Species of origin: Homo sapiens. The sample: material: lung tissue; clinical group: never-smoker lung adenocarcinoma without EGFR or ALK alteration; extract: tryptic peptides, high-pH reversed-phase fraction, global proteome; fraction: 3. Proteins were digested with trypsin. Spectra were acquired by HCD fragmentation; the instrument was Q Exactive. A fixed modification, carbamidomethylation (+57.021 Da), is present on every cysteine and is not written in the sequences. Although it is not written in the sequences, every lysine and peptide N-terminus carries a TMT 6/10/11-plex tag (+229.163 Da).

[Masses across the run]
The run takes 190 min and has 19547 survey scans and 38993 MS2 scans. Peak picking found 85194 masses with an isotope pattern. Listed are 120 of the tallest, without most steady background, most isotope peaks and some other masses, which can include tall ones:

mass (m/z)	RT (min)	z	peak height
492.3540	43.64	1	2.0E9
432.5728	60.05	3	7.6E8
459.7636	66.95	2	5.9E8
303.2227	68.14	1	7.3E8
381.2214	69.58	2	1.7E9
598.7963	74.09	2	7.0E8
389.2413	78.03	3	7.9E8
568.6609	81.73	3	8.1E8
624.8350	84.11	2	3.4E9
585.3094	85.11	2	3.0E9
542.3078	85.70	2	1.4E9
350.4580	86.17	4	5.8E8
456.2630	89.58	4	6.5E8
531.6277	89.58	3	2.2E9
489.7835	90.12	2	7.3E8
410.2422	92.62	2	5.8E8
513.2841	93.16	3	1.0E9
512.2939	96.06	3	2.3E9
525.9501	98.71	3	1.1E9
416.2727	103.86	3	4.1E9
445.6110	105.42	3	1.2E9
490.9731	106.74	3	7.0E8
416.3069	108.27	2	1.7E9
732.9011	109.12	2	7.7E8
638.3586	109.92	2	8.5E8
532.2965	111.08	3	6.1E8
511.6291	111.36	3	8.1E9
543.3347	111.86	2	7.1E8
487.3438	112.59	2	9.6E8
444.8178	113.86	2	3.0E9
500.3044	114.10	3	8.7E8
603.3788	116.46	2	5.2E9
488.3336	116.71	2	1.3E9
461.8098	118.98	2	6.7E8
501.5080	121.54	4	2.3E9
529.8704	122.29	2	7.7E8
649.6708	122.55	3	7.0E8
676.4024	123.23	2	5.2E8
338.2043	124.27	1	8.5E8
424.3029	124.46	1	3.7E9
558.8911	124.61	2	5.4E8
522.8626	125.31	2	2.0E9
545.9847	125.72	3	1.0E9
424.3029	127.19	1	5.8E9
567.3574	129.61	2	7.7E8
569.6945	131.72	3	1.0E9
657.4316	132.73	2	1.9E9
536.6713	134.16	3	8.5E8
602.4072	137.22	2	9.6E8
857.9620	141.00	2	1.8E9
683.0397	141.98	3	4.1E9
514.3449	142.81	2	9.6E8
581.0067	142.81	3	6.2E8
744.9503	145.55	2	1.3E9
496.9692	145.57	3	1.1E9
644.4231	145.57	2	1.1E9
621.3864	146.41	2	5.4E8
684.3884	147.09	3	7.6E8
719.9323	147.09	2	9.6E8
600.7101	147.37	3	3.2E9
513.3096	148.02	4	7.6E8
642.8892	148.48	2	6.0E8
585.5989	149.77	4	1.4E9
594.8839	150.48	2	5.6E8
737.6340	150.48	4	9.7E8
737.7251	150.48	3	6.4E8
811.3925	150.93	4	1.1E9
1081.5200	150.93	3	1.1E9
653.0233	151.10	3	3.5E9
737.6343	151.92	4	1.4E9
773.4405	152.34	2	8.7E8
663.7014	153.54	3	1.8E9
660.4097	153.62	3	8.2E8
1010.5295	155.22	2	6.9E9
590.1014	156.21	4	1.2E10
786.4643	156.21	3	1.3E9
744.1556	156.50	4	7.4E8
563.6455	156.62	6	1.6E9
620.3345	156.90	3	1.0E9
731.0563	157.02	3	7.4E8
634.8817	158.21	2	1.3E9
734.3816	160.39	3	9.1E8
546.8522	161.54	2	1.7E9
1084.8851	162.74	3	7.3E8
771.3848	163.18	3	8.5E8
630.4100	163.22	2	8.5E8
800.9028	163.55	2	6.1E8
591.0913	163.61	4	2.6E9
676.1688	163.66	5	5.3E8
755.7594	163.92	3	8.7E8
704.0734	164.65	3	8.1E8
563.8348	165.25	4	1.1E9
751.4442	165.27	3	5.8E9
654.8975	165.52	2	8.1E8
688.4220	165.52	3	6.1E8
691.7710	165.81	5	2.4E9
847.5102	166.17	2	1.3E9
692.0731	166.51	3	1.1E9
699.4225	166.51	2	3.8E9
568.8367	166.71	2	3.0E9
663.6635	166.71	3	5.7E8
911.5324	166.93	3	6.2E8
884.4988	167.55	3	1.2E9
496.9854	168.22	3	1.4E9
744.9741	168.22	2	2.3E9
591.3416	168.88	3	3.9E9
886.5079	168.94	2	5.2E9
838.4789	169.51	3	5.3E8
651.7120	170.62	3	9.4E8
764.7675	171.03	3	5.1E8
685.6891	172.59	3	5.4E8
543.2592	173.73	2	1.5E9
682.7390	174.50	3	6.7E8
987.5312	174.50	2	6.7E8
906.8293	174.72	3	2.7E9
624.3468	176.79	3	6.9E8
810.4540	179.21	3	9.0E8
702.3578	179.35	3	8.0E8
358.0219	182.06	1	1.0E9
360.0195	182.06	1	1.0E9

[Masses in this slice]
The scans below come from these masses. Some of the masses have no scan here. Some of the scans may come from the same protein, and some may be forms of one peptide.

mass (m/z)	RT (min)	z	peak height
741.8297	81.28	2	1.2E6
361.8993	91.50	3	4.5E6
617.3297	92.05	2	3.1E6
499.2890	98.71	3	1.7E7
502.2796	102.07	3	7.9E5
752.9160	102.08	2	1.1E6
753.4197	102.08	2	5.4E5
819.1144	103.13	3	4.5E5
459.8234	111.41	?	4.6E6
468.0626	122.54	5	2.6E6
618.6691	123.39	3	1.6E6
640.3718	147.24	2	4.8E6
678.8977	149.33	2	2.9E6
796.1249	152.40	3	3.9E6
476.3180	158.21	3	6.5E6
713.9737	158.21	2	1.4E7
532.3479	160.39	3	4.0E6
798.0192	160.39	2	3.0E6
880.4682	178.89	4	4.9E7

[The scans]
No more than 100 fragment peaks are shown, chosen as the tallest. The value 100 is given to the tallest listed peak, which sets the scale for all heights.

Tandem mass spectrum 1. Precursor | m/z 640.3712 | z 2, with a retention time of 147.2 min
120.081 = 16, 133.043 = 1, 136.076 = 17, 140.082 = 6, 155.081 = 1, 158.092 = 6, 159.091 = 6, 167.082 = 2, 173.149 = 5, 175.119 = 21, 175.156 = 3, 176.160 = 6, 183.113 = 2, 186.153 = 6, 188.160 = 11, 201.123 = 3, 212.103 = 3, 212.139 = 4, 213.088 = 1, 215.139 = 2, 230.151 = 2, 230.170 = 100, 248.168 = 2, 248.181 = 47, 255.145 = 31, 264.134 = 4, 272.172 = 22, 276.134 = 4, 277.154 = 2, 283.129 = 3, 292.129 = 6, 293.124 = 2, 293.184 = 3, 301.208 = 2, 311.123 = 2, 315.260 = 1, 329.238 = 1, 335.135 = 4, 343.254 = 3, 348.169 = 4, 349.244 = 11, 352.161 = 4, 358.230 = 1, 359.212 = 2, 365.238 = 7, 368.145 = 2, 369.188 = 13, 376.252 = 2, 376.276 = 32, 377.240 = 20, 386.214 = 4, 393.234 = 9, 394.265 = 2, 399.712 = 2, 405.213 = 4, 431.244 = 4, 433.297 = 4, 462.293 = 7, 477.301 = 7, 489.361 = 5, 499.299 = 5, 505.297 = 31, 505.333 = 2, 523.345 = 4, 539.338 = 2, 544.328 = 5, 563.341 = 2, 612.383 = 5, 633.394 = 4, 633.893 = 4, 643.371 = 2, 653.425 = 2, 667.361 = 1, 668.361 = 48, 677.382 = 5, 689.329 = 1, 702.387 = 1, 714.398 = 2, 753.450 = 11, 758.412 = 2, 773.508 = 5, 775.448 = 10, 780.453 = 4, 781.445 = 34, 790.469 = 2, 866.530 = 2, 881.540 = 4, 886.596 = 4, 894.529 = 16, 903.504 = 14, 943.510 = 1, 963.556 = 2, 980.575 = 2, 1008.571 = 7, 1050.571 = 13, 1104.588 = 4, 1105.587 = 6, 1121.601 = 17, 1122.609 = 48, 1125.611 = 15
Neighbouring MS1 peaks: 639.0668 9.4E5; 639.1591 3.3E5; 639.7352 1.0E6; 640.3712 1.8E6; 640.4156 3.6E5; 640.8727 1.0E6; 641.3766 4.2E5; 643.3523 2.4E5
Candidate peptides:
#1 FQYILNPR [more likely than not]
#2 FQYLLNPR [less likely]
I/L variants: identical fragment masses.
Ions assigned under the best match:
whole tag: 230.170
b3: 668.361
b4: 781.445
y2-NH3: 255.145
b2: 505.297
y2: 272.172
y1: 175.119
b1: 377.240
imm. Y: 136.076
imm. F: 120.081
b5: 894.529
y7: 903.504
y3-NH3: 369.188
a1: 349.244
a4: 753.450
y6: 775.448
b6: 1008.571
a2: 477.301
y1-NH3: 158.092
y5: 612.383
y4: 499.299
int QYI: 405.213
y3: 386.214
a6: 980.575
a5: 866.530

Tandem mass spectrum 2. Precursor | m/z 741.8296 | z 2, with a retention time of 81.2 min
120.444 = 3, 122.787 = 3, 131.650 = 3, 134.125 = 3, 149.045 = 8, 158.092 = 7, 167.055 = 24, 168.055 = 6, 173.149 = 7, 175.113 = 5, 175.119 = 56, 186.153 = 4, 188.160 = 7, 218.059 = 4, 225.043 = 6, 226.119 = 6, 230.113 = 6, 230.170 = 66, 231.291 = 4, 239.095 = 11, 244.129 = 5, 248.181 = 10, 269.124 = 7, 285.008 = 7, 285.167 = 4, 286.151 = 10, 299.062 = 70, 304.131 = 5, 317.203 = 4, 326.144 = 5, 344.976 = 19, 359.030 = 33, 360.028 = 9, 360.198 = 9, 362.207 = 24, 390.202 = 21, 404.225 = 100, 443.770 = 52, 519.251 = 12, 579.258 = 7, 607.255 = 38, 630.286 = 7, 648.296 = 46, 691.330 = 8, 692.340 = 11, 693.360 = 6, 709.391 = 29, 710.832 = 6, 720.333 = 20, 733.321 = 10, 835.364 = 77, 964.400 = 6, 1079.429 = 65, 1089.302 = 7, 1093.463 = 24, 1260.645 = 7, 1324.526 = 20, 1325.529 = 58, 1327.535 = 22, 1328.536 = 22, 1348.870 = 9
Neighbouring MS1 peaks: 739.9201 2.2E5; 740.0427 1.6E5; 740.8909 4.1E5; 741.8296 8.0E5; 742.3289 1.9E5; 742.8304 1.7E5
Candidate peptides:
#1 CGCLDEDTQR [almost certain]
Ions assigned:
y3: 404.225
b5: 835.364
whole tag: 230.170
b7: 1079.429
y1: 175.119
y5: 648.296
b3: 607.255
y9: 1093.463
a1: 362.207
b1: 390.202
b4: 720.333
y4: 519.251
a4: 692.340
parent-NH3^2+: 733.321
y2-NH3: 286.151
y1-NH3: 158.092
a3: 579.258
y5-H2O: 630.286
b6: 964.400
int TQ: 230.113
int GC: 218.059
y2-H2O: 285.167

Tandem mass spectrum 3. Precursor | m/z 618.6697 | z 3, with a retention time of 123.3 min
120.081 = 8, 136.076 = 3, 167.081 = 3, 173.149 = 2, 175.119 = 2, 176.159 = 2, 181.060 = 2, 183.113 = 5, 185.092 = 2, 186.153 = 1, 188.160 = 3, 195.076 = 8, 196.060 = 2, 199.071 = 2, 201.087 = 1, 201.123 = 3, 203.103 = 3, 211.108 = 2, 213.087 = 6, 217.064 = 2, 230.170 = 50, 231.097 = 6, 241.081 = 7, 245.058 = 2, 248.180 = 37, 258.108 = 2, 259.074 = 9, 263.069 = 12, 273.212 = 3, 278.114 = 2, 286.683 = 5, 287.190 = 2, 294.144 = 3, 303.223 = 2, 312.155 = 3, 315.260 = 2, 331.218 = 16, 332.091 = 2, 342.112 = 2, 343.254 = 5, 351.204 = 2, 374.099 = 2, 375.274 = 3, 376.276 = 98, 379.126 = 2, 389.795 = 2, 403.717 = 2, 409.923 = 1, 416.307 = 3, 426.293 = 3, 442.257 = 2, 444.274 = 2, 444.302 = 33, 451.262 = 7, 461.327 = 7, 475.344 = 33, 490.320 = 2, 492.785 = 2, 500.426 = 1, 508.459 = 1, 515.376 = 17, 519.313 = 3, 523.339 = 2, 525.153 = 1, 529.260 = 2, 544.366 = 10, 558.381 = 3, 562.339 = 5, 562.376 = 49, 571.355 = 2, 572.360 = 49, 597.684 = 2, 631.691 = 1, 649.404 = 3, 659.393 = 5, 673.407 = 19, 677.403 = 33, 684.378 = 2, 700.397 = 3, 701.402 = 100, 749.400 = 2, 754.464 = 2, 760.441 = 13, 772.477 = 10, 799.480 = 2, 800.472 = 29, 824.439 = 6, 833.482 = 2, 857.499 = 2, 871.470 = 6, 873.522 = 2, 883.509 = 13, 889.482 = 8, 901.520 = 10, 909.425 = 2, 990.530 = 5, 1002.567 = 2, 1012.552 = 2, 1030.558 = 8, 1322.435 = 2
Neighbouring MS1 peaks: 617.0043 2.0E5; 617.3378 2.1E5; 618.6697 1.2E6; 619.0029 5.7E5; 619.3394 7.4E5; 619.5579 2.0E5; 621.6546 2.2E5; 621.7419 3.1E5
Candidate peptides:
#1 TLQEVTEM(ox)DSVK [almost certain]
Ions assigned:
b4: 701.402
y1: 376.276
whole tag: 230.170
b3: 572.360
y3: 562.376
b2: 444.302
y2: 475.344
y4: 677.403
b5: 800.472
a4: 673.407
b1: 331.218
b6-H2O: 883.509
y5-CH4SO: 760.441
int M(ox)D: 263.069
a5: 772.477
b6: 901.520
a3: 544.366
b7: 1030.558
y6-CH4SO: 889.482
int TE: 231.097
y5: 824.439
int TE-H2O: 213.087
y4-H2O: 659.393
y7-CH4SO: 990.530
int VT-H2O: 183.113
int TE-CO: 203.103
int VT: 201.123
a2: 416.307
b2-H2O: 426.293
b7-H2O: 1012.552
b4-NH3: 684.378
a6: 873.522
a7: 1002.567
y5-H2O^2+: 403.717
a1: 303.223
int QE: 258.108

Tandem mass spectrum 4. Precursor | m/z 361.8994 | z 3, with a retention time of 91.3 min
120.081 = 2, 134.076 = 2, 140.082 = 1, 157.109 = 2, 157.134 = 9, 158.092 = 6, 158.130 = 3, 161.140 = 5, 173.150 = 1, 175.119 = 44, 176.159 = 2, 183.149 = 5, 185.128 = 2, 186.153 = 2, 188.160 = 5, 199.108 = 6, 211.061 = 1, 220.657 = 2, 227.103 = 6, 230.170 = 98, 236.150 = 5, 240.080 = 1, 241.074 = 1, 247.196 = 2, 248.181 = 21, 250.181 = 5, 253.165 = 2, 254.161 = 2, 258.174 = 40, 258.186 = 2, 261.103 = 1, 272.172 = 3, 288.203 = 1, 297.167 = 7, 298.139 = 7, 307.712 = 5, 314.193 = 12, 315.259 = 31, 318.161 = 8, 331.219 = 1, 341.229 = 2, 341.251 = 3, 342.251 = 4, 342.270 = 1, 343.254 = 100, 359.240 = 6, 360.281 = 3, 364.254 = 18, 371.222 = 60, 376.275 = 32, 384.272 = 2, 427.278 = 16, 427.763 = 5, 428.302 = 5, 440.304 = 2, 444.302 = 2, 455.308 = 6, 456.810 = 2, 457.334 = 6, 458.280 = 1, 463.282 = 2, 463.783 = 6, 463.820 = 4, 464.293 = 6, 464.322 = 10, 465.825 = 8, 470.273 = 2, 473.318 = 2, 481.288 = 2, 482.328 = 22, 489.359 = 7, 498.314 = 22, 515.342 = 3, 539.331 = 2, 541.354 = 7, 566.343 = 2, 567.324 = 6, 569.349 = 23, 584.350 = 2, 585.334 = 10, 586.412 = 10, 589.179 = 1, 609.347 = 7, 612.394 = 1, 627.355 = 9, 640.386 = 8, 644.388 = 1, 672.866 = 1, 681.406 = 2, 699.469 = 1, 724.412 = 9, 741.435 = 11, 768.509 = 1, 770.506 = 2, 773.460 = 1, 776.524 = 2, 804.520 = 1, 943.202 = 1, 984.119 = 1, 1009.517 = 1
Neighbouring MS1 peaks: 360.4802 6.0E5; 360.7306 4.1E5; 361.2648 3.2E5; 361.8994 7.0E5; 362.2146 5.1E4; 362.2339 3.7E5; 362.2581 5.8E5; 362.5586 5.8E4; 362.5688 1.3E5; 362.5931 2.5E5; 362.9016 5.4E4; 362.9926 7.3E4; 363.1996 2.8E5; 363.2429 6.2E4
Candidate peptides:
#1 IPEALRR [more likely than not]
#2 IPEAIRR [less likely]
I/L variants: identical fragment masses.
Ions assigned under the best match:
b1: 343.254
whole tag: 230.170
y6^2+: 371.222
y1: 175.119
y4^2+: 258.174
a1: 315.259
b3: 569.349
y4-NH3: 498.314
y3-NH3: 427.278
y2-NH3: 314.193
y6: 741.435
y6-NH3: 724.412
int AL-CO: 157.134
y5-NH3: 627.355
b4: 640.386
int PEA: 298.139
a3: 541.354
int PEALR: 567.324
y1-NH3: 158.092
int PE-CO: 199.108
int PE: 227.103
y4: 515.342
int EALR: 470.273
int AL: 185.128
int ALR: 341.229
b2: 440.304
y1-H2O: 157.109
y3: 444.302
y2: 331.219
a4: 612.394
y5: 644.388

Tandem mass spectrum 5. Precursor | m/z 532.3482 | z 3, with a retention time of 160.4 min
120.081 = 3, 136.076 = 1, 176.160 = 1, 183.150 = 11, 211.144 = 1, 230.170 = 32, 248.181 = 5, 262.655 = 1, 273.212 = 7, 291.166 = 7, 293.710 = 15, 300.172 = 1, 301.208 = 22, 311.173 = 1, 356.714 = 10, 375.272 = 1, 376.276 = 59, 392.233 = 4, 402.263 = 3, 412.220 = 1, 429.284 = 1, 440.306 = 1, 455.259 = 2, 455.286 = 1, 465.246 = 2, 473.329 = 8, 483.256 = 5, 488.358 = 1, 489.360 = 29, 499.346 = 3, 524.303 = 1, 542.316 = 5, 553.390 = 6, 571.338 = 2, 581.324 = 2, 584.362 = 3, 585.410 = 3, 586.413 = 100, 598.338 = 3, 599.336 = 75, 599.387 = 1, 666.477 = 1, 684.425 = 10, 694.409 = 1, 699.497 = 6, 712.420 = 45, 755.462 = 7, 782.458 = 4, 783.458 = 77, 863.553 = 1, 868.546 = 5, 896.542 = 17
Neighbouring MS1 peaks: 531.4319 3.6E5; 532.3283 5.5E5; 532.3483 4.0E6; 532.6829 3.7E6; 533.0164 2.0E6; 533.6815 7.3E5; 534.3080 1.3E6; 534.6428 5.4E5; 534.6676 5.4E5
Candidate peptides:
#1 APGSGLALLPLK [almost certain]
Ions assigned:
y3: 586.413
b7: 783.458
b5: 599.336
y1: 376.276
b6: 712.420
whole tag: 230.170
y2: 489.360
b1: 301.208
b8: 896.542
y3^2+: 293.710
int LP-CO: 183.150
a6: 684.425
a7: 755.462
a1: 273.212
y4: 699.497
b4: 542.316
int PGSGLA: 483.256
a8: 868.546
b5-H2O: 581.324
a5: 571.338
b4-H2O: 524.303
y10^2+: 599.387
int PGSGL: 412.220
int LP: 211.144
b6-H2O: 694.409
b3: 455.286

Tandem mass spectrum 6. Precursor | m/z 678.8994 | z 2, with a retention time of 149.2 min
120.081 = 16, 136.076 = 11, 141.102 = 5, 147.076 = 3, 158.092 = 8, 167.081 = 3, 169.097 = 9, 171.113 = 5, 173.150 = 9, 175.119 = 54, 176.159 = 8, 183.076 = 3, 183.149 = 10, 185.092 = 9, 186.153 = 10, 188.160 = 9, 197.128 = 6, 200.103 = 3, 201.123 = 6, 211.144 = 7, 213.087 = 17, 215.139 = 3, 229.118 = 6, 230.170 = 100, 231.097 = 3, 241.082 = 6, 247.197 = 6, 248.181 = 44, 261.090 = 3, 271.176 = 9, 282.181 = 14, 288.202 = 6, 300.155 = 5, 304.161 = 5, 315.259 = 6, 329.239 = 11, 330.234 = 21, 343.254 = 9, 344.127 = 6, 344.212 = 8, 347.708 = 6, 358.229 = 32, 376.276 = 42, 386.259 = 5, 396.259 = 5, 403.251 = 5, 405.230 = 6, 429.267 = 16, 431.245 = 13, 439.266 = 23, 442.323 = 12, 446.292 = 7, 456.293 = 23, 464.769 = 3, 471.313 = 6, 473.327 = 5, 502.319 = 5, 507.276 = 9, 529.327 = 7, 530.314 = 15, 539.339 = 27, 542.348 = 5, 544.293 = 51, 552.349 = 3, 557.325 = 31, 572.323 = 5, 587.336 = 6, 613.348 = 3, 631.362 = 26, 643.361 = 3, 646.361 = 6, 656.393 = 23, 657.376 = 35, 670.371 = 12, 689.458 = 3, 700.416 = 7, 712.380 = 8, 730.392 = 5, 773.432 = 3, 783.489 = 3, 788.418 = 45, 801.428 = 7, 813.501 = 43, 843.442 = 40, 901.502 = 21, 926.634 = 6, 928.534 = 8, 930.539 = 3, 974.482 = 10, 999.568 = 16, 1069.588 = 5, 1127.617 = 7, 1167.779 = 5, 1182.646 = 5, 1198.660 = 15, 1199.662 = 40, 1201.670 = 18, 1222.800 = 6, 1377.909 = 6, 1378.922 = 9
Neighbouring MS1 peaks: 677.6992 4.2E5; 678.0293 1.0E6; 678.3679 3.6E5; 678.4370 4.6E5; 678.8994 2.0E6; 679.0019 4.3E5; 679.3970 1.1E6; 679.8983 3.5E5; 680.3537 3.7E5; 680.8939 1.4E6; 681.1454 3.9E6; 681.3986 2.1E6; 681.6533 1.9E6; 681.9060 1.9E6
Candidate peptides:
#1 QADIMLPALR [almost certain]
Ions assigned:
whole tag: 230.170
y1: 175.119
b3: 544.293
b5: 788.418
y7: 813.501
b4: 657.376
b1: 358.229
y4: 456.293
y4-NH3: 439.266
b6: 901.502
a1: 330.234
y9: 999.568
b2: 429.267
int LPA: 282.181
y2-NH3: 271.176
y8: 928.534
y1-NH3: 158.092
y6: 700.416
y2: 288.202
b8: 1069.588
int ADI: 300.155
y8^2+: 464.769
y5-NH3: 552.349
Probably mixed in: QAQVPLAAVIKPLAR, 3+, precursor 678.44. Ions: b3 557.325, b4 656.393, y6 926.634, y9 1167.779, y11 1377.909

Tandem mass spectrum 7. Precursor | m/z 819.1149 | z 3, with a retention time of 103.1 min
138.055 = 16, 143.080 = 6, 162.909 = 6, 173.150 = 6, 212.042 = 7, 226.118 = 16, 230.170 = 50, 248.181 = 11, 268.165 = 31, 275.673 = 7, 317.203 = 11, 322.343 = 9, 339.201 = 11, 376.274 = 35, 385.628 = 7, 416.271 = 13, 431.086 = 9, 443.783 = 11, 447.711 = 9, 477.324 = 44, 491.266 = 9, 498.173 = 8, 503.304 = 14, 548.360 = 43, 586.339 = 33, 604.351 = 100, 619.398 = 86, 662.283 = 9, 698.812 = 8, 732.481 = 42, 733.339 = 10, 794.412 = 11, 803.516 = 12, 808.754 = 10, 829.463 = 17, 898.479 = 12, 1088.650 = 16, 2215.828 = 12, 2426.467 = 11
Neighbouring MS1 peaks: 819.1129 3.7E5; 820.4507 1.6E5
Candidate peptides:
#1 SVSTPQSTGSAATM(ox)TALAATK [highly likely]
Ions assigned:
b4: 604.351
y4: 619.398
whole tag: 230.170
y2: 477.324
y3: 548.360
y5: 732.481
y1: 376.274
b4-H2O: 586.339
b6: 829.463
int PQ: 226.118
y9-CH4SO: 1088.650
b3: 503.304
b2: 416.271
b7-H2O: 898.479
y6: 803.516
y7-H2O^2+: 443.783
b1: 317.203
int AA: 143.080

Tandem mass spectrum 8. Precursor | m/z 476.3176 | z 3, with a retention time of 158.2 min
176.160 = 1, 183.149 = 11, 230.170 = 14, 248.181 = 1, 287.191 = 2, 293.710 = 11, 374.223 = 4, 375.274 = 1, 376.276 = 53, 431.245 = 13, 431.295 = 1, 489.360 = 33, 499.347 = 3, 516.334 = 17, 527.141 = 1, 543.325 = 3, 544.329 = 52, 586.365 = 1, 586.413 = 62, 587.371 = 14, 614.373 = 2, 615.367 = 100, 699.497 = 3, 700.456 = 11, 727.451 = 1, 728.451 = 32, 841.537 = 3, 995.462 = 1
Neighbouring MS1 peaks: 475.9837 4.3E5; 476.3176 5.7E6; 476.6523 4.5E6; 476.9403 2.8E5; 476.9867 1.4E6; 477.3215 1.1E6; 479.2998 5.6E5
Compared with scan 5, this peptide measures about 168.09 Da lighter. The peaks in common include that scan's y1, y2, y3, y3^2+ and y4. Shifted by that mass: scan 5's b3 to 287.191 (b1 here), b4 to 374.223 (b2 here), b5 to 431.245 (b3 here), b6 to 544.329 (b4 here), b7 to 615.367 (b5 here).
Candidate peptides:
#1 GSGLALLPLK [almost certain]
Ions assigned:
b5: 615.367
y3: 586.413
y1: 376.276
b4: 544.329
y2: 489.360
b6: 728.451
a4: 516.334
a5: 587.371
whole tag: 230.170
b3: 431.245
y3^2+: 293.710
a6: 700.456
b2: 374.223
y4: 699.497
b7: 841.537
b1: 287.191

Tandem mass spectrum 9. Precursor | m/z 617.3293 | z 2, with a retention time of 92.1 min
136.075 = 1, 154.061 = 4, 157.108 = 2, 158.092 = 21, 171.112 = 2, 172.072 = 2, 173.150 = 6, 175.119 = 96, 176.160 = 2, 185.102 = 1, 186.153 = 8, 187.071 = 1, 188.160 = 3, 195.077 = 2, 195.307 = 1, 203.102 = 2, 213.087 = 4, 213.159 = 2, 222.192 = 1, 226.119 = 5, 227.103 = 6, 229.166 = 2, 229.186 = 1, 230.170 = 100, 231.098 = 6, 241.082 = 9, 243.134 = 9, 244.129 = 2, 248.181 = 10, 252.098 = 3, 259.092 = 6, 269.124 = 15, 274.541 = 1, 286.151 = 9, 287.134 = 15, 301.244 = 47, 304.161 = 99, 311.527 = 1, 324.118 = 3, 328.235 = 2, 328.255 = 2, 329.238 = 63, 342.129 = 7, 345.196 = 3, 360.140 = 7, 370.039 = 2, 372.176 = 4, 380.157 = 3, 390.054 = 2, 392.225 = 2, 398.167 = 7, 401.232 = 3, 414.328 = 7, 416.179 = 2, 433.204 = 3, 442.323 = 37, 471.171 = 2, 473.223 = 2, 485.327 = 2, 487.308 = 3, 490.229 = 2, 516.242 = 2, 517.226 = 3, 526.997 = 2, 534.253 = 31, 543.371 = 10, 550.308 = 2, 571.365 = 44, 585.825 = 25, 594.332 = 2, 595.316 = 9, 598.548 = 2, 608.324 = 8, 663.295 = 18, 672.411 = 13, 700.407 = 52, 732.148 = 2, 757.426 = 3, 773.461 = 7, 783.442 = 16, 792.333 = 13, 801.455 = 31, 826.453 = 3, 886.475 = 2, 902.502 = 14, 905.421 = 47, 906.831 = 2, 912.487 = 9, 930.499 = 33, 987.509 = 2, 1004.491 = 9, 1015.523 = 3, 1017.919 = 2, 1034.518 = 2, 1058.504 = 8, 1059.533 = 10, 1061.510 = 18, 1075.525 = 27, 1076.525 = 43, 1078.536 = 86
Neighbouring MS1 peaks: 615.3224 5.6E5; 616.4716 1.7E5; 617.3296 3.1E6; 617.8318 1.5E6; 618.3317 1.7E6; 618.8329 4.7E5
Candidate peptides:
#1 VIEETEER [almost certain]
Ions assigned:
whole tag: 230.170
y2: 304.161
y1: 175.119
b1: 329.238
b4: 700.407
a1: 301.244
y7: 905.421
b3: 571.365
b2: 442.323
b6: 930.499
y4: 534.253
b5: 801.455
y1-NH3: 158.092
y5: 663.295
b5-H2O: 783.442
y2-NH3: 287.134
a6: 902.502
a4: 672.411
y6: 792.333
b7: 1059.533
a3: 543.371
b6-H2O: 912.487
int EE-H2O: 241.082
int IE: 243.134
y2-H2O: 286.151
parent-H2O^2+: 608.324
a2: 414.328
int EET: 360.140
int EET-H2O: 342.129
a5: 773.461
int EE: 259.092
int ET: 231.098
int IEE: 372.176
int ET-H2O: 213.087
y4-NH3: 517.226
y3: 433.204
int IEET: 473.223
int ET-CO: 203.102
y1-H2O: 157.108
y4-H2O: 516.242
y3-NH3: 416.179

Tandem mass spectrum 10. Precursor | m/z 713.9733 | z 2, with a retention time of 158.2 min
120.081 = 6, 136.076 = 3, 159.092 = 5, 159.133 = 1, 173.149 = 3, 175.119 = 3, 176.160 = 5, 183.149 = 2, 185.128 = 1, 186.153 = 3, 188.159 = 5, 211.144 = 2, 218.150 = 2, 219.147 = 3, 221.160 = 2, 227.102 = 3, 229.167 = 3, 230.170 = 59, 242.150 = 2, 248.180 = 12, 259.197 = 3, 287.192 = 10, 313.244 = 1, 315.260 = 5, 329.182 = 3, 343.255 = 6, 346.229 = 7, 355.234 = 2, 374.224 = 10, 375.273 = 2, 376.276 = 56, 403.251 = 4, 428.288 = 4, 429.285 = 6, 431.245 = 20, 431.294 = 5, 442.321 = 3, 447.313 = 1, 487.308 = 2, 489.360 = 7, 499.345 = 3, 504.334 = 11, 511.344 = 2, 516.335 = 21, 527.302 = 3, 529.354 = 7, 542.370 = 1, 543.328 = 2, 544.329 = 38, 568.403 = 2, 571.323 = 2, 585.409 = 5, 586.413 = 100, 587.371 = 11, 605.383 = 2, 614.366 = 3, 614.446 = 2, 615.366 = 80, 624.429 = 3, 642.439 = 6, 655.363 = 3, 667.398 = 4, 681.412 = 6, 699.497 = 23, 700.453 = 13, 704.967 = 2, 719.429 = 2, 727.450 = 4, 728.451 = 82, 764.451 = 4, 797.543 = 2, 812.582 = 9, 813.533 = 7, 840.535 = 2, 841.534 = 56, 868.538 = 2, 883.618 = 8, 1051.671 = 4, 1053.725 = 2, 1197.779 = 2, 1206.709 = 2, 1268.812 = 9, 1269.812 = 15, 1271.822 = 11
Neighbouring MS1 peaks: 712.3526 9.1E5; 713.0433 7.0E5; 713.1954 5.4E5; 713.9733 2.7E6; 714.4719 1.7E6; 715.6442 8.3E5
The same neutral mass as scan 8, in a different charge state and at about the same time. The peaks in common include that scan's b4, b5, b6, b7, y1, y2, y3 and y4.
Candidate peptides:
#1 GSGLALLPLK [almost certain]
Ions assigned:
y3: 586.413
b6: 728.451
b5: 615.366
whole tag: 230.170
b7: 841.534
y1: 376.276
b4: 544.329
y4: 699.497
a4: 516.335
b3: 431.245
a6: 700.453
a5: 587.371
b2: 374.224
b1: 287.192
y5: 812.582
y6: 883.618
a2: 346.229
y2: 489.360
b9: 1051.671
a3: 403.251
a1: 259.197
int SGLA: 329.182
int LP-CO: 183.149
int GLA: 242.150
parent-H2O^2+: 704.967
y8: 1053.725
int LP: 211.144
y3-H2O: 568.403
int GLAL: 355.234
int LA: 185.128

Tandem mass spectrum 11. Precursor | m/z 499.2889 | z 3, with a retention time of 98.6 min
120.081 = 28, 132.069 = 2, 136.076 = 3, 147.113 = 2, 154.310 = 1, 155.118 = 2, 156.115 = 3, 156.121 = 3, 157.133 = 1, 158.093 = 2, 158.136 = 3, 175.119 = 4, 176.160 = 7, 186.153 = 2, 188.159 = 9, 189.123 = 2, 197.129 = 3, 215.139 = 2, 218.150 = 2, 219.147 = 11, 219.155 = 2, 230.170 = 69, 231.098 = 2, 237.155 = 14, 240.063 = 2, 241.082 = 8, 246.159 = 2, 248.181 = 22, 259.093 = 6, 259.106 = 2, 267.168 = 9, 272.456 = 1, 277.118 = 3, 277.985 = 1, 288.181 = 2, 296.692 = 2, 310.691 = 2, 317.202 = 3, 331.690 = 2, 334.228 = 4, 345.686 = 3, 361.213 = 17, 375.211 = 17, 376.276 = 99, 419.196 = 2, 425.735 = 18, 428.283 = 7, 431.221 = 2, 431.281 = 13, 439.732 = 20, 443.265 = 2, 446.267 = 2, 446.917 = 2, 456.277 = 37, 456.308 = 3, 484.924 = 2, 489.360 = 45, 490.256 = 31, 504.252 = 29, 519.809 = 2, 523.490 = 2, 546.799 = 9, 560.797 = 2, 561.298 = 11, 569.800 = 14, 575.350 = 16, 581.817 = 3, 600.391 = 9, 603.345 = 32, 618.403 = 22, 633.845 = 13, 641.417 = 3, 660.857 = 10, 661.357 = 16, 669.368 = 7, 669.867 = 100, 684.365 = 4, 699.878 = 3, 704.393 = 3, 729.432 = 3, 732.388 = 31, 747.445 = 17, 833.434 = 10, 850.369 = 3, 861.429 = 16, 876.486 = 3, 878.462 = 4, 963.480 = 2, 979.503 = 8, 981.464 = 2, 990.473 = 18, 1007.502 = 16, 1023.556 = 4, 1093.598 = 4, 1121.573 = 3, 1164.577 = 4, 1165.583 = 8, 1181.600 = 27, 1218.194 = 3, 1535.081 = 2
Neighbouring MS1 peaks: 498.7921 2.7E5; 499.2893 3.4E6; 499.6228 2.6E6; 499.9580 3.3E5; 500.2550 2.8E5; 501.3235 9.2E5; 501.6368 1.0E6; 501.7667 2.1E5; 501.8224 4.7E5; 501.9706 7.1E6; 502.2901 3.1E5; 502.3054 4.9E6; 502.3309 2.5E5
Candidate peptides:
#1 SRFEEEIK [almost certain]
Ions assigned:
y1: 376.276
whole tag: 230.170
y2: 489.360
b2-NH3: 456.277
b3-NH3: 603.345
b4-NH3: 732.388
b6^2+: 504.252
imm. F: 120.081
y3: 618.403
b5^2+: 439.732
b6-NH3: 990.473
y4: 747.445
b4^2+: 375.211
b6: 1007.502
b5-NH3: 861.429
b2^2+: 237.155
y3-H2O: 600.391
a6: 979.503
int EE-H2O: 241.082
int EE: 259.093
b5: 878.462
y6: 1023.556
b1: 317.202
y5: 876.486
y4-H2O: 729.432
y7-NH3^2+: 581.817
int FE: 277.118
b7^2+: 560.797
b5-NH3^2+: 431.221
b3^2+: 310.691
int EE-CO: 231.098
int FE-H2O: 259.106

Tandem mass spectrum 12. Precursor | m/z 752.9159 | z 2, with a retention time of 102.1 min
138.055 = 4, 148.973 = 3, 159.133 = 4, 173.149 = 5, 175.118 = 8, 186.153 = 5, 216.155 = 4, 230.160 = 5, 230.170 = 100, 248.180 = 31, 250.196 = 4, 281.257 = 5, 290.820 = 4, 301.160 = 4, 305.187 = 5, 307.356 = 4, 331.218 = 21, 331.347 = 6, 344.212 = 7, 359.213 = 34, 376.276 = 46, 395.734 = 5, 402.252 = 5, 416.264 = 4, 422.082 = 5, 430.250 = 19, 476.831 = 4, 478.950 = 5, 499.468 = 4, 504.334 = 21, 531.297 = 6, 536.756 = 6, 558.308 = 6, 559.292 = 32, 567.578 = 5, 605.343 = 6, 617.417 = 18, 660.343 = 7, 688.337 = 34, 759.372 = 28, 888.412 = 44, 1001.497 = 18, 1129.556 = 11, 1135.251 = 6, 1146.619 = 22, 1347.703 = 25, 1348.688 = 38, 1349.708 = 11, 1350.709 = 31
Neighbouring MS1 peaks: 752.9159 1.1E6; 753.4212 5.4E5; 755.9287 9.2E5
Candidate peptides:
#1 EAEEAELQK [almost certain]
Ions assigned:
whole tag: 230.170
y1: 376.276
b6: 888.412
b4: 688.337
b1: 359.213
b3: 559.292
b5: 759.372
y8: 1146.619
a1: 331.218
y2: 504.334
b2: 430.250
b7: 1001.497
y3: 617.417
b8: 1129.556
a4: 660.343
a3: 531.297
a2: 402.252

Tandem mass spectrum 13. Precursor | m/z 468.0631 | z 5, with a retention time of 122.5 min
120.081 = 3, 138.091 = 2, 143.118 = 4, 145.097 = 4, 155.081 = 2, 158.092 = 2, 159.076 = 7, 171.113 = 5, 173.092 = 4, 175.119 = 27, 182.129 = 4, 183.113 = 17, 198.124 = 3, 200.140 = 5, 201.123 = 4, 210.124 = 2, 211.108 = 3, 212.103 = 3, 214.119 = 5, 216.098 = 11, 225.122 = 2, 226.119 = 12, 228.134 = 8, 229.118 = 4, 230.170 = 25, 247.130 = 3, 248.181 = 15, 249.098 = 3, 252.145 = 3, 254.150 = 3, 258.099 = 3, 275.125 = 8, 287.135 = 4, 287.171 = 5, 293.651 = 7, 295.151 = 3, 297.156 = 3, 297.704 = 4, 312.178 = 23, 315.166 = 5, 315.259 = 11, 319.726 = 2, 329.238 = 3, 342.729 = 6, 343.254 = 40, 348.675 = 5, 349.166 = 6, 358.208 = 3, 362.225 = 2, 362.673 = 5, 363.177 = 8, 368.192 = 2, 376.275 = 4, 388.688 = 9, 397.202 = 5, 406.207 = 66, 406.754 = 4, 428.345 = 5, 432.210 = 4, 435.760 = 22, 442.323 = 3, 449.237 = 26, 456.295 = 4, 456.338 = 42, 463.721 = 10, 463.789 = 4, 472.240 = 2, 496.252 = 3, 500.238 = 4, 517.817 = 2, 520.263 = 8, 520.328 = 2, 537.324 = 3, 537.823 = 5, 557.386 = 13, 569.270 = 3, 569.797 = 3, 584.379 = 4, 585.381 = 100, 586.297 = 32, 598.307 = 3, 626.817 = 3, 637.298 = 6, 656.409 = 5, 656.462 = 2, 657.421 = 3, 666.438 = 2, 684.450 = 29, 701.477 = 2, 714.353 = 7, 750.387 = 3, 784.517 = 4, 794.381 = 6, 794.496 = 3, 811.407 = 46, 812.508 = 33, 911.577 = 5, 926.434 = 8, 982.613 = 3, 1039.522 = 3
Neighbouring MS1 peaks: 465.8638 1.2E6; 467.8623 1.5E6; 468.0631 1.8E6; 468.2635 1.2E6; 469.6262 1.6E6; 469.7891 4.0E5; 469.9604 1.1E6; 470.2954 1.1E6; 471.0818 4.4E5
Candidate peptides:
#1 LLEVQVATGGVIDPQHHHR with an M+1 precursor [almost certain]
Ions assigned:
b3: 585.381
y6^2+: 406.207
y6: 811.407
b2: 456.338
b1: 343.254
b5: 812.508
y4: 586.297
b4: 684.450
y1: 175.119
y3: 449.237
whole tag: 230.170
y2: 312.178
a3: 557.386
int PQ: 226.119
int TGG: 216.098
a1: 315.259
y7^2+: 463.721
y7: 926.434
int VQ: 228.134
int PQH: 363.177
y8^2+: 520.263
int HH: 275.125
y4^2+: 293.651
y5: 714.353
int TG: 159.076
y5-NH3^2+: 349.166
y6-NH3: 794.381
int PQHHH: 637.298
b6: 911.577
int GGV: 214.119
a2: 428.345
int VQ-CO: 200.140
int VA: 171.113
int TGGV: 315.166
int ATGG: 287.135
int EV: 229.118
int EV-CO: 201.123
int VA-CO: 143.118
int AT: 173.092
int PQHH: 500.238
int AT-CO: 145.097
a5: 784.517
y3-NH3: 432.210
int PQ-CO: 198.124
y11^2+: 626.817
y10^2+: 598.307
y2-NH3: 295.151
int HH-CO: 247.130
b5-H2O: 794.496
y4-NH3: 569.270
y8: 1039.522
b7: 982.613
y9^2+: 569.797
int EV-H2O: 211.108
int AT-H2O: 155.081
b4-H2O: 666.438
y3^2+: 225.122
y1-NH3: 158.092

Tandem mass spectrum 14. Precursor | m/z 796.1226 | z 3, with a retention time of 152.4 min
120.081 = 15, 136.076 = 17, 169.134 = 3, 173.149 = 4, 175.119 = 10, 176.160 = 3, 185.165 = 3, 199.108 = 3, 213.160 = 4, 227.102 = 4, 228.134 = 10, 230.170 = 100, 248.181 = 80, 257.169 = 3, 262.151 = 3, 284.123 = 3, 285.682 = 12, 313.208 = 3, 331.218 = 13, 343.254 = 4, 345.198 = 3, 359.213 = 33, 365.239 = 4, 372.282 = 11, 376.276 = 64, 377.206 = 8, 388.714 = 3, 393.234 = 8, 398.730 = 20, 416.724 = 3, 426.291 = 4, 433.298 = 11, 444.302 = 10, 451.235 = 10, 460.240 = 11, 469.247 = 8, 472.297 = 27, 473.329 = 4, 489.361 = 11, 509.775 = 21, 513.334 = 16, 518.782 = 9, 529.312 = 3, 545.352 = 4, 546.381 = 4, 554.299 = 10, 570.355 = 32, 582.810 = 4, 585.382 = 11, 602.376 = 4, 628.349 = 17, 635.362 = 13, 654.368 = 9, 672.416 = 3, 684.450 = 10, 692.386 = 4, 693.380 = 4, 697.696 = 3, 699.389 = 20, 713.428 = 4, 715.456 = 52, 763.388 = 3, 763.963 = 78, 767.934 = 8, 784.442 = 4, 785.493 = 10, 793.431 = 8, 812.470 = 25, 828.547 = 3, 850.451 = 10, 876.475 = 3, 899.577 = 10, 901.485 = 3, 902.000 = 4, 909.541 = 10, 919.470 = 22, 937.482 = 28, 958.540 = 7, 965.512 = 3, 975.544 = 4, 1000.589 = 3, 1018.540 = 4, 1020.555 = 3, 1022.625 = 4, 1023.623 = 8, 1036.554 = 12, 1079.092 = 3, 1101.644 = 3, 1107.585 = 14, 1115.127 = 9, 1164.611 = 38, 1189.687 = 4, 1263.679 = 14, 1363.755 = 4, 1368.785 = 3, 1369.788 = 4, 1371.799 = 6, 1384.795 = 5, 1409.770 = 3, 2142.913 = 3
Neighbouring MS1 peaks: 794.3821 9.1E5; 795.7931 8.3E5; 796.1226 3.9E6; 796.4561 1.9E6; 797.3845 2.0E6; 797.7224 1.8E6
Candidate peptides:
#1 YLEGTGSVAGVVLLPEGHK with an M+2 precursor [almost certain]
Ions assigned:
whole tag: 230.170
y1: 376.276
b10: 1164.611
y3: 570.355
b7: 937.482
b7-H2O: 919.470
y5^2+: 398.730
imm. Y: 136.076
y2: 513.334
b11: 1263.679
b9: 1107.585
b3: 635.362
y3^2+: 285.682
b8: 1036.554
b6: 850.451
y6: 909.541
int VAG: 228.134
b1: 393.234
b5: 793.431
y7 isotope: 1023.623
b4: 692.386
b8-H2O: 1018.540
y9-NH3^2+: 602.376
a1: 365.239
y7: 1022.625
y2^2+: 257.169
int PEG: 284.123

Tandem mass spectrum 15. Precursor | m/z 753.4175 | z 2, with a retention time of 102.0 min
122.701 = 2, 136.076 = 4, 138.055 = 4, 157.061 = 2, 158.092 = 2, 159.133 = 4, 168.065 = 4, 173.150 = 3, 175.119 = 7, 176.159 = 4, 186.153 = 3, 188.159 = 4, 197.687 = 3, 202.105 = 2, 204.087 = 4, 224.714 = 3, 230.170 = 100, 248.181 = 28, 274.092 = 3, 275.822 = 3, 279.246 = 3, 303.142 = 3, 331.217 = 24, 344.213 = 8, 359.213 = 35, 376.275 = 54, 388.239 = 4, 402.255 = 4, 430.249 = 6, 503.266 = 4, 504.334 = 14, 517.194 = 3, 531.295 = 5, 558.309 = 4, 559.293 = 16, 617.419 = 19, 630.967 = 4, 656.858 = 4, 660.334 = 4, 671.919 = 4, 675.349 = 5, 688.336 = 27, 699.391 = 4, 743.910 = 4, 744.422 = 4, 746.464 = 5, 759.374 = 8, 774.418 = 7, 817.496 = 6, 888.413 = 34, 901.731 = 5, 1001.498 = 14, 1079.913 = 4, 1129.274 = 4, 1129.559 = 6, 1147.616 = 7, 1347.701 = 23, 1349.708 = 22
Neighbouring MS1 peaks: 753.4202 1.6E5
Candidate peptides:
#1 EAEEAELQK with an M+1 precursor [almost certain]
Ions assigned:
whole tag: 230.170
y1: 376.275
b1: 359.213
b6: 888.413
b4: 688.336
a1: 331.217
y3: 617.419
b3: 559.293
b7: 1001.498
y2: 504.334
b5: 759.374
b2: 430.249
y5: 817.496
b8: 1129.559
a3: 531.295
y4: 746.464
parent-H2O^2+: 743.910
a2: 402.255

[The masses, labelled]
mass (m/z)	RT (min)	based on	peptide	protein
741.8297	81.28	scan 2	CGCLDEDTQR	EPPK1
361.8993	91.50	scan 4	IPEALRR (I or L uncertain)	EPPK1 (or a close relative)
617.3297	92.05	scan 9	VIEETEER	EPPK1
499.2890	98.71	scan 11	SRFEEEIK	EFHD2
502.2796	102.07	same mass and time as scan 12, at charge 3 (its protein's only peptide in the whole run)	EAEEAELQK	EPSTI1 (rests on one peptide)
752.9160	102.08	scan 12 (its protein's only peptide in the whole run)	EAEEAELQK	EPSTI1 (rests on one peptide)
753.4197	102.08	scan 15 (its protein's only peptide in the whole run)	EAEEAELQK with an M+1 precursor	EPSTI1 (rests on one peptide)
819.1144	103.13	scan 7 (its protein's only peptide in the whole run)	SVSTPQSTGSAATM(ox)TALAATK	SYNRG (rests on one peptide)
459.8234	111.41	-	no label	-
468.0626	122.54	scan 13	LLEVQVATGGVIDPQHHHR with an M+1 precursor	EPPK1
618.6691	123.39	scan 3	TLQEVTEM(ox)DSVK	EPPK1
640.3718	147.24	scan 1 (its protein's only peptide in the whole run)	FQYILNPR (I or L uncertain)	DGKA (or a close relative) (rests on one peptide)
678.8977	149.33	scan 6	QADIMLPALR	EPPK1
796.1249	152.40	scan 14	YLEGTGSVAGVVLLPEGHK with an M+2 precursor	EPPK1
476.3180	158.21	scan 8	GSGLALLPLK	EPPK1
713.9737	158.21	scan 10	GSGLALLPLK	EPPK1
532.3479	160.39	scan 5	APGSGLALLPLK	EPPK1
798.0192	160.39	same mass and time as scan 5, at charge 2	APGSGLALLPLK	EPPK1
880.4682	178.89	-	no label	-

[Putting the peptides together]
- Scans 2, 3, 4, 5, 6, 8, 9, 10, 13 and 14: 9 peptides of Epiplakin (EPPK1, P58107). These scans cover residues 221-232, 280-298, 421-430, 875-884, 1587-1593, 2006-2024, 2697-2704 and 2742-2753 of its 5088 residues. 1 of the peptides could also come from a close relative.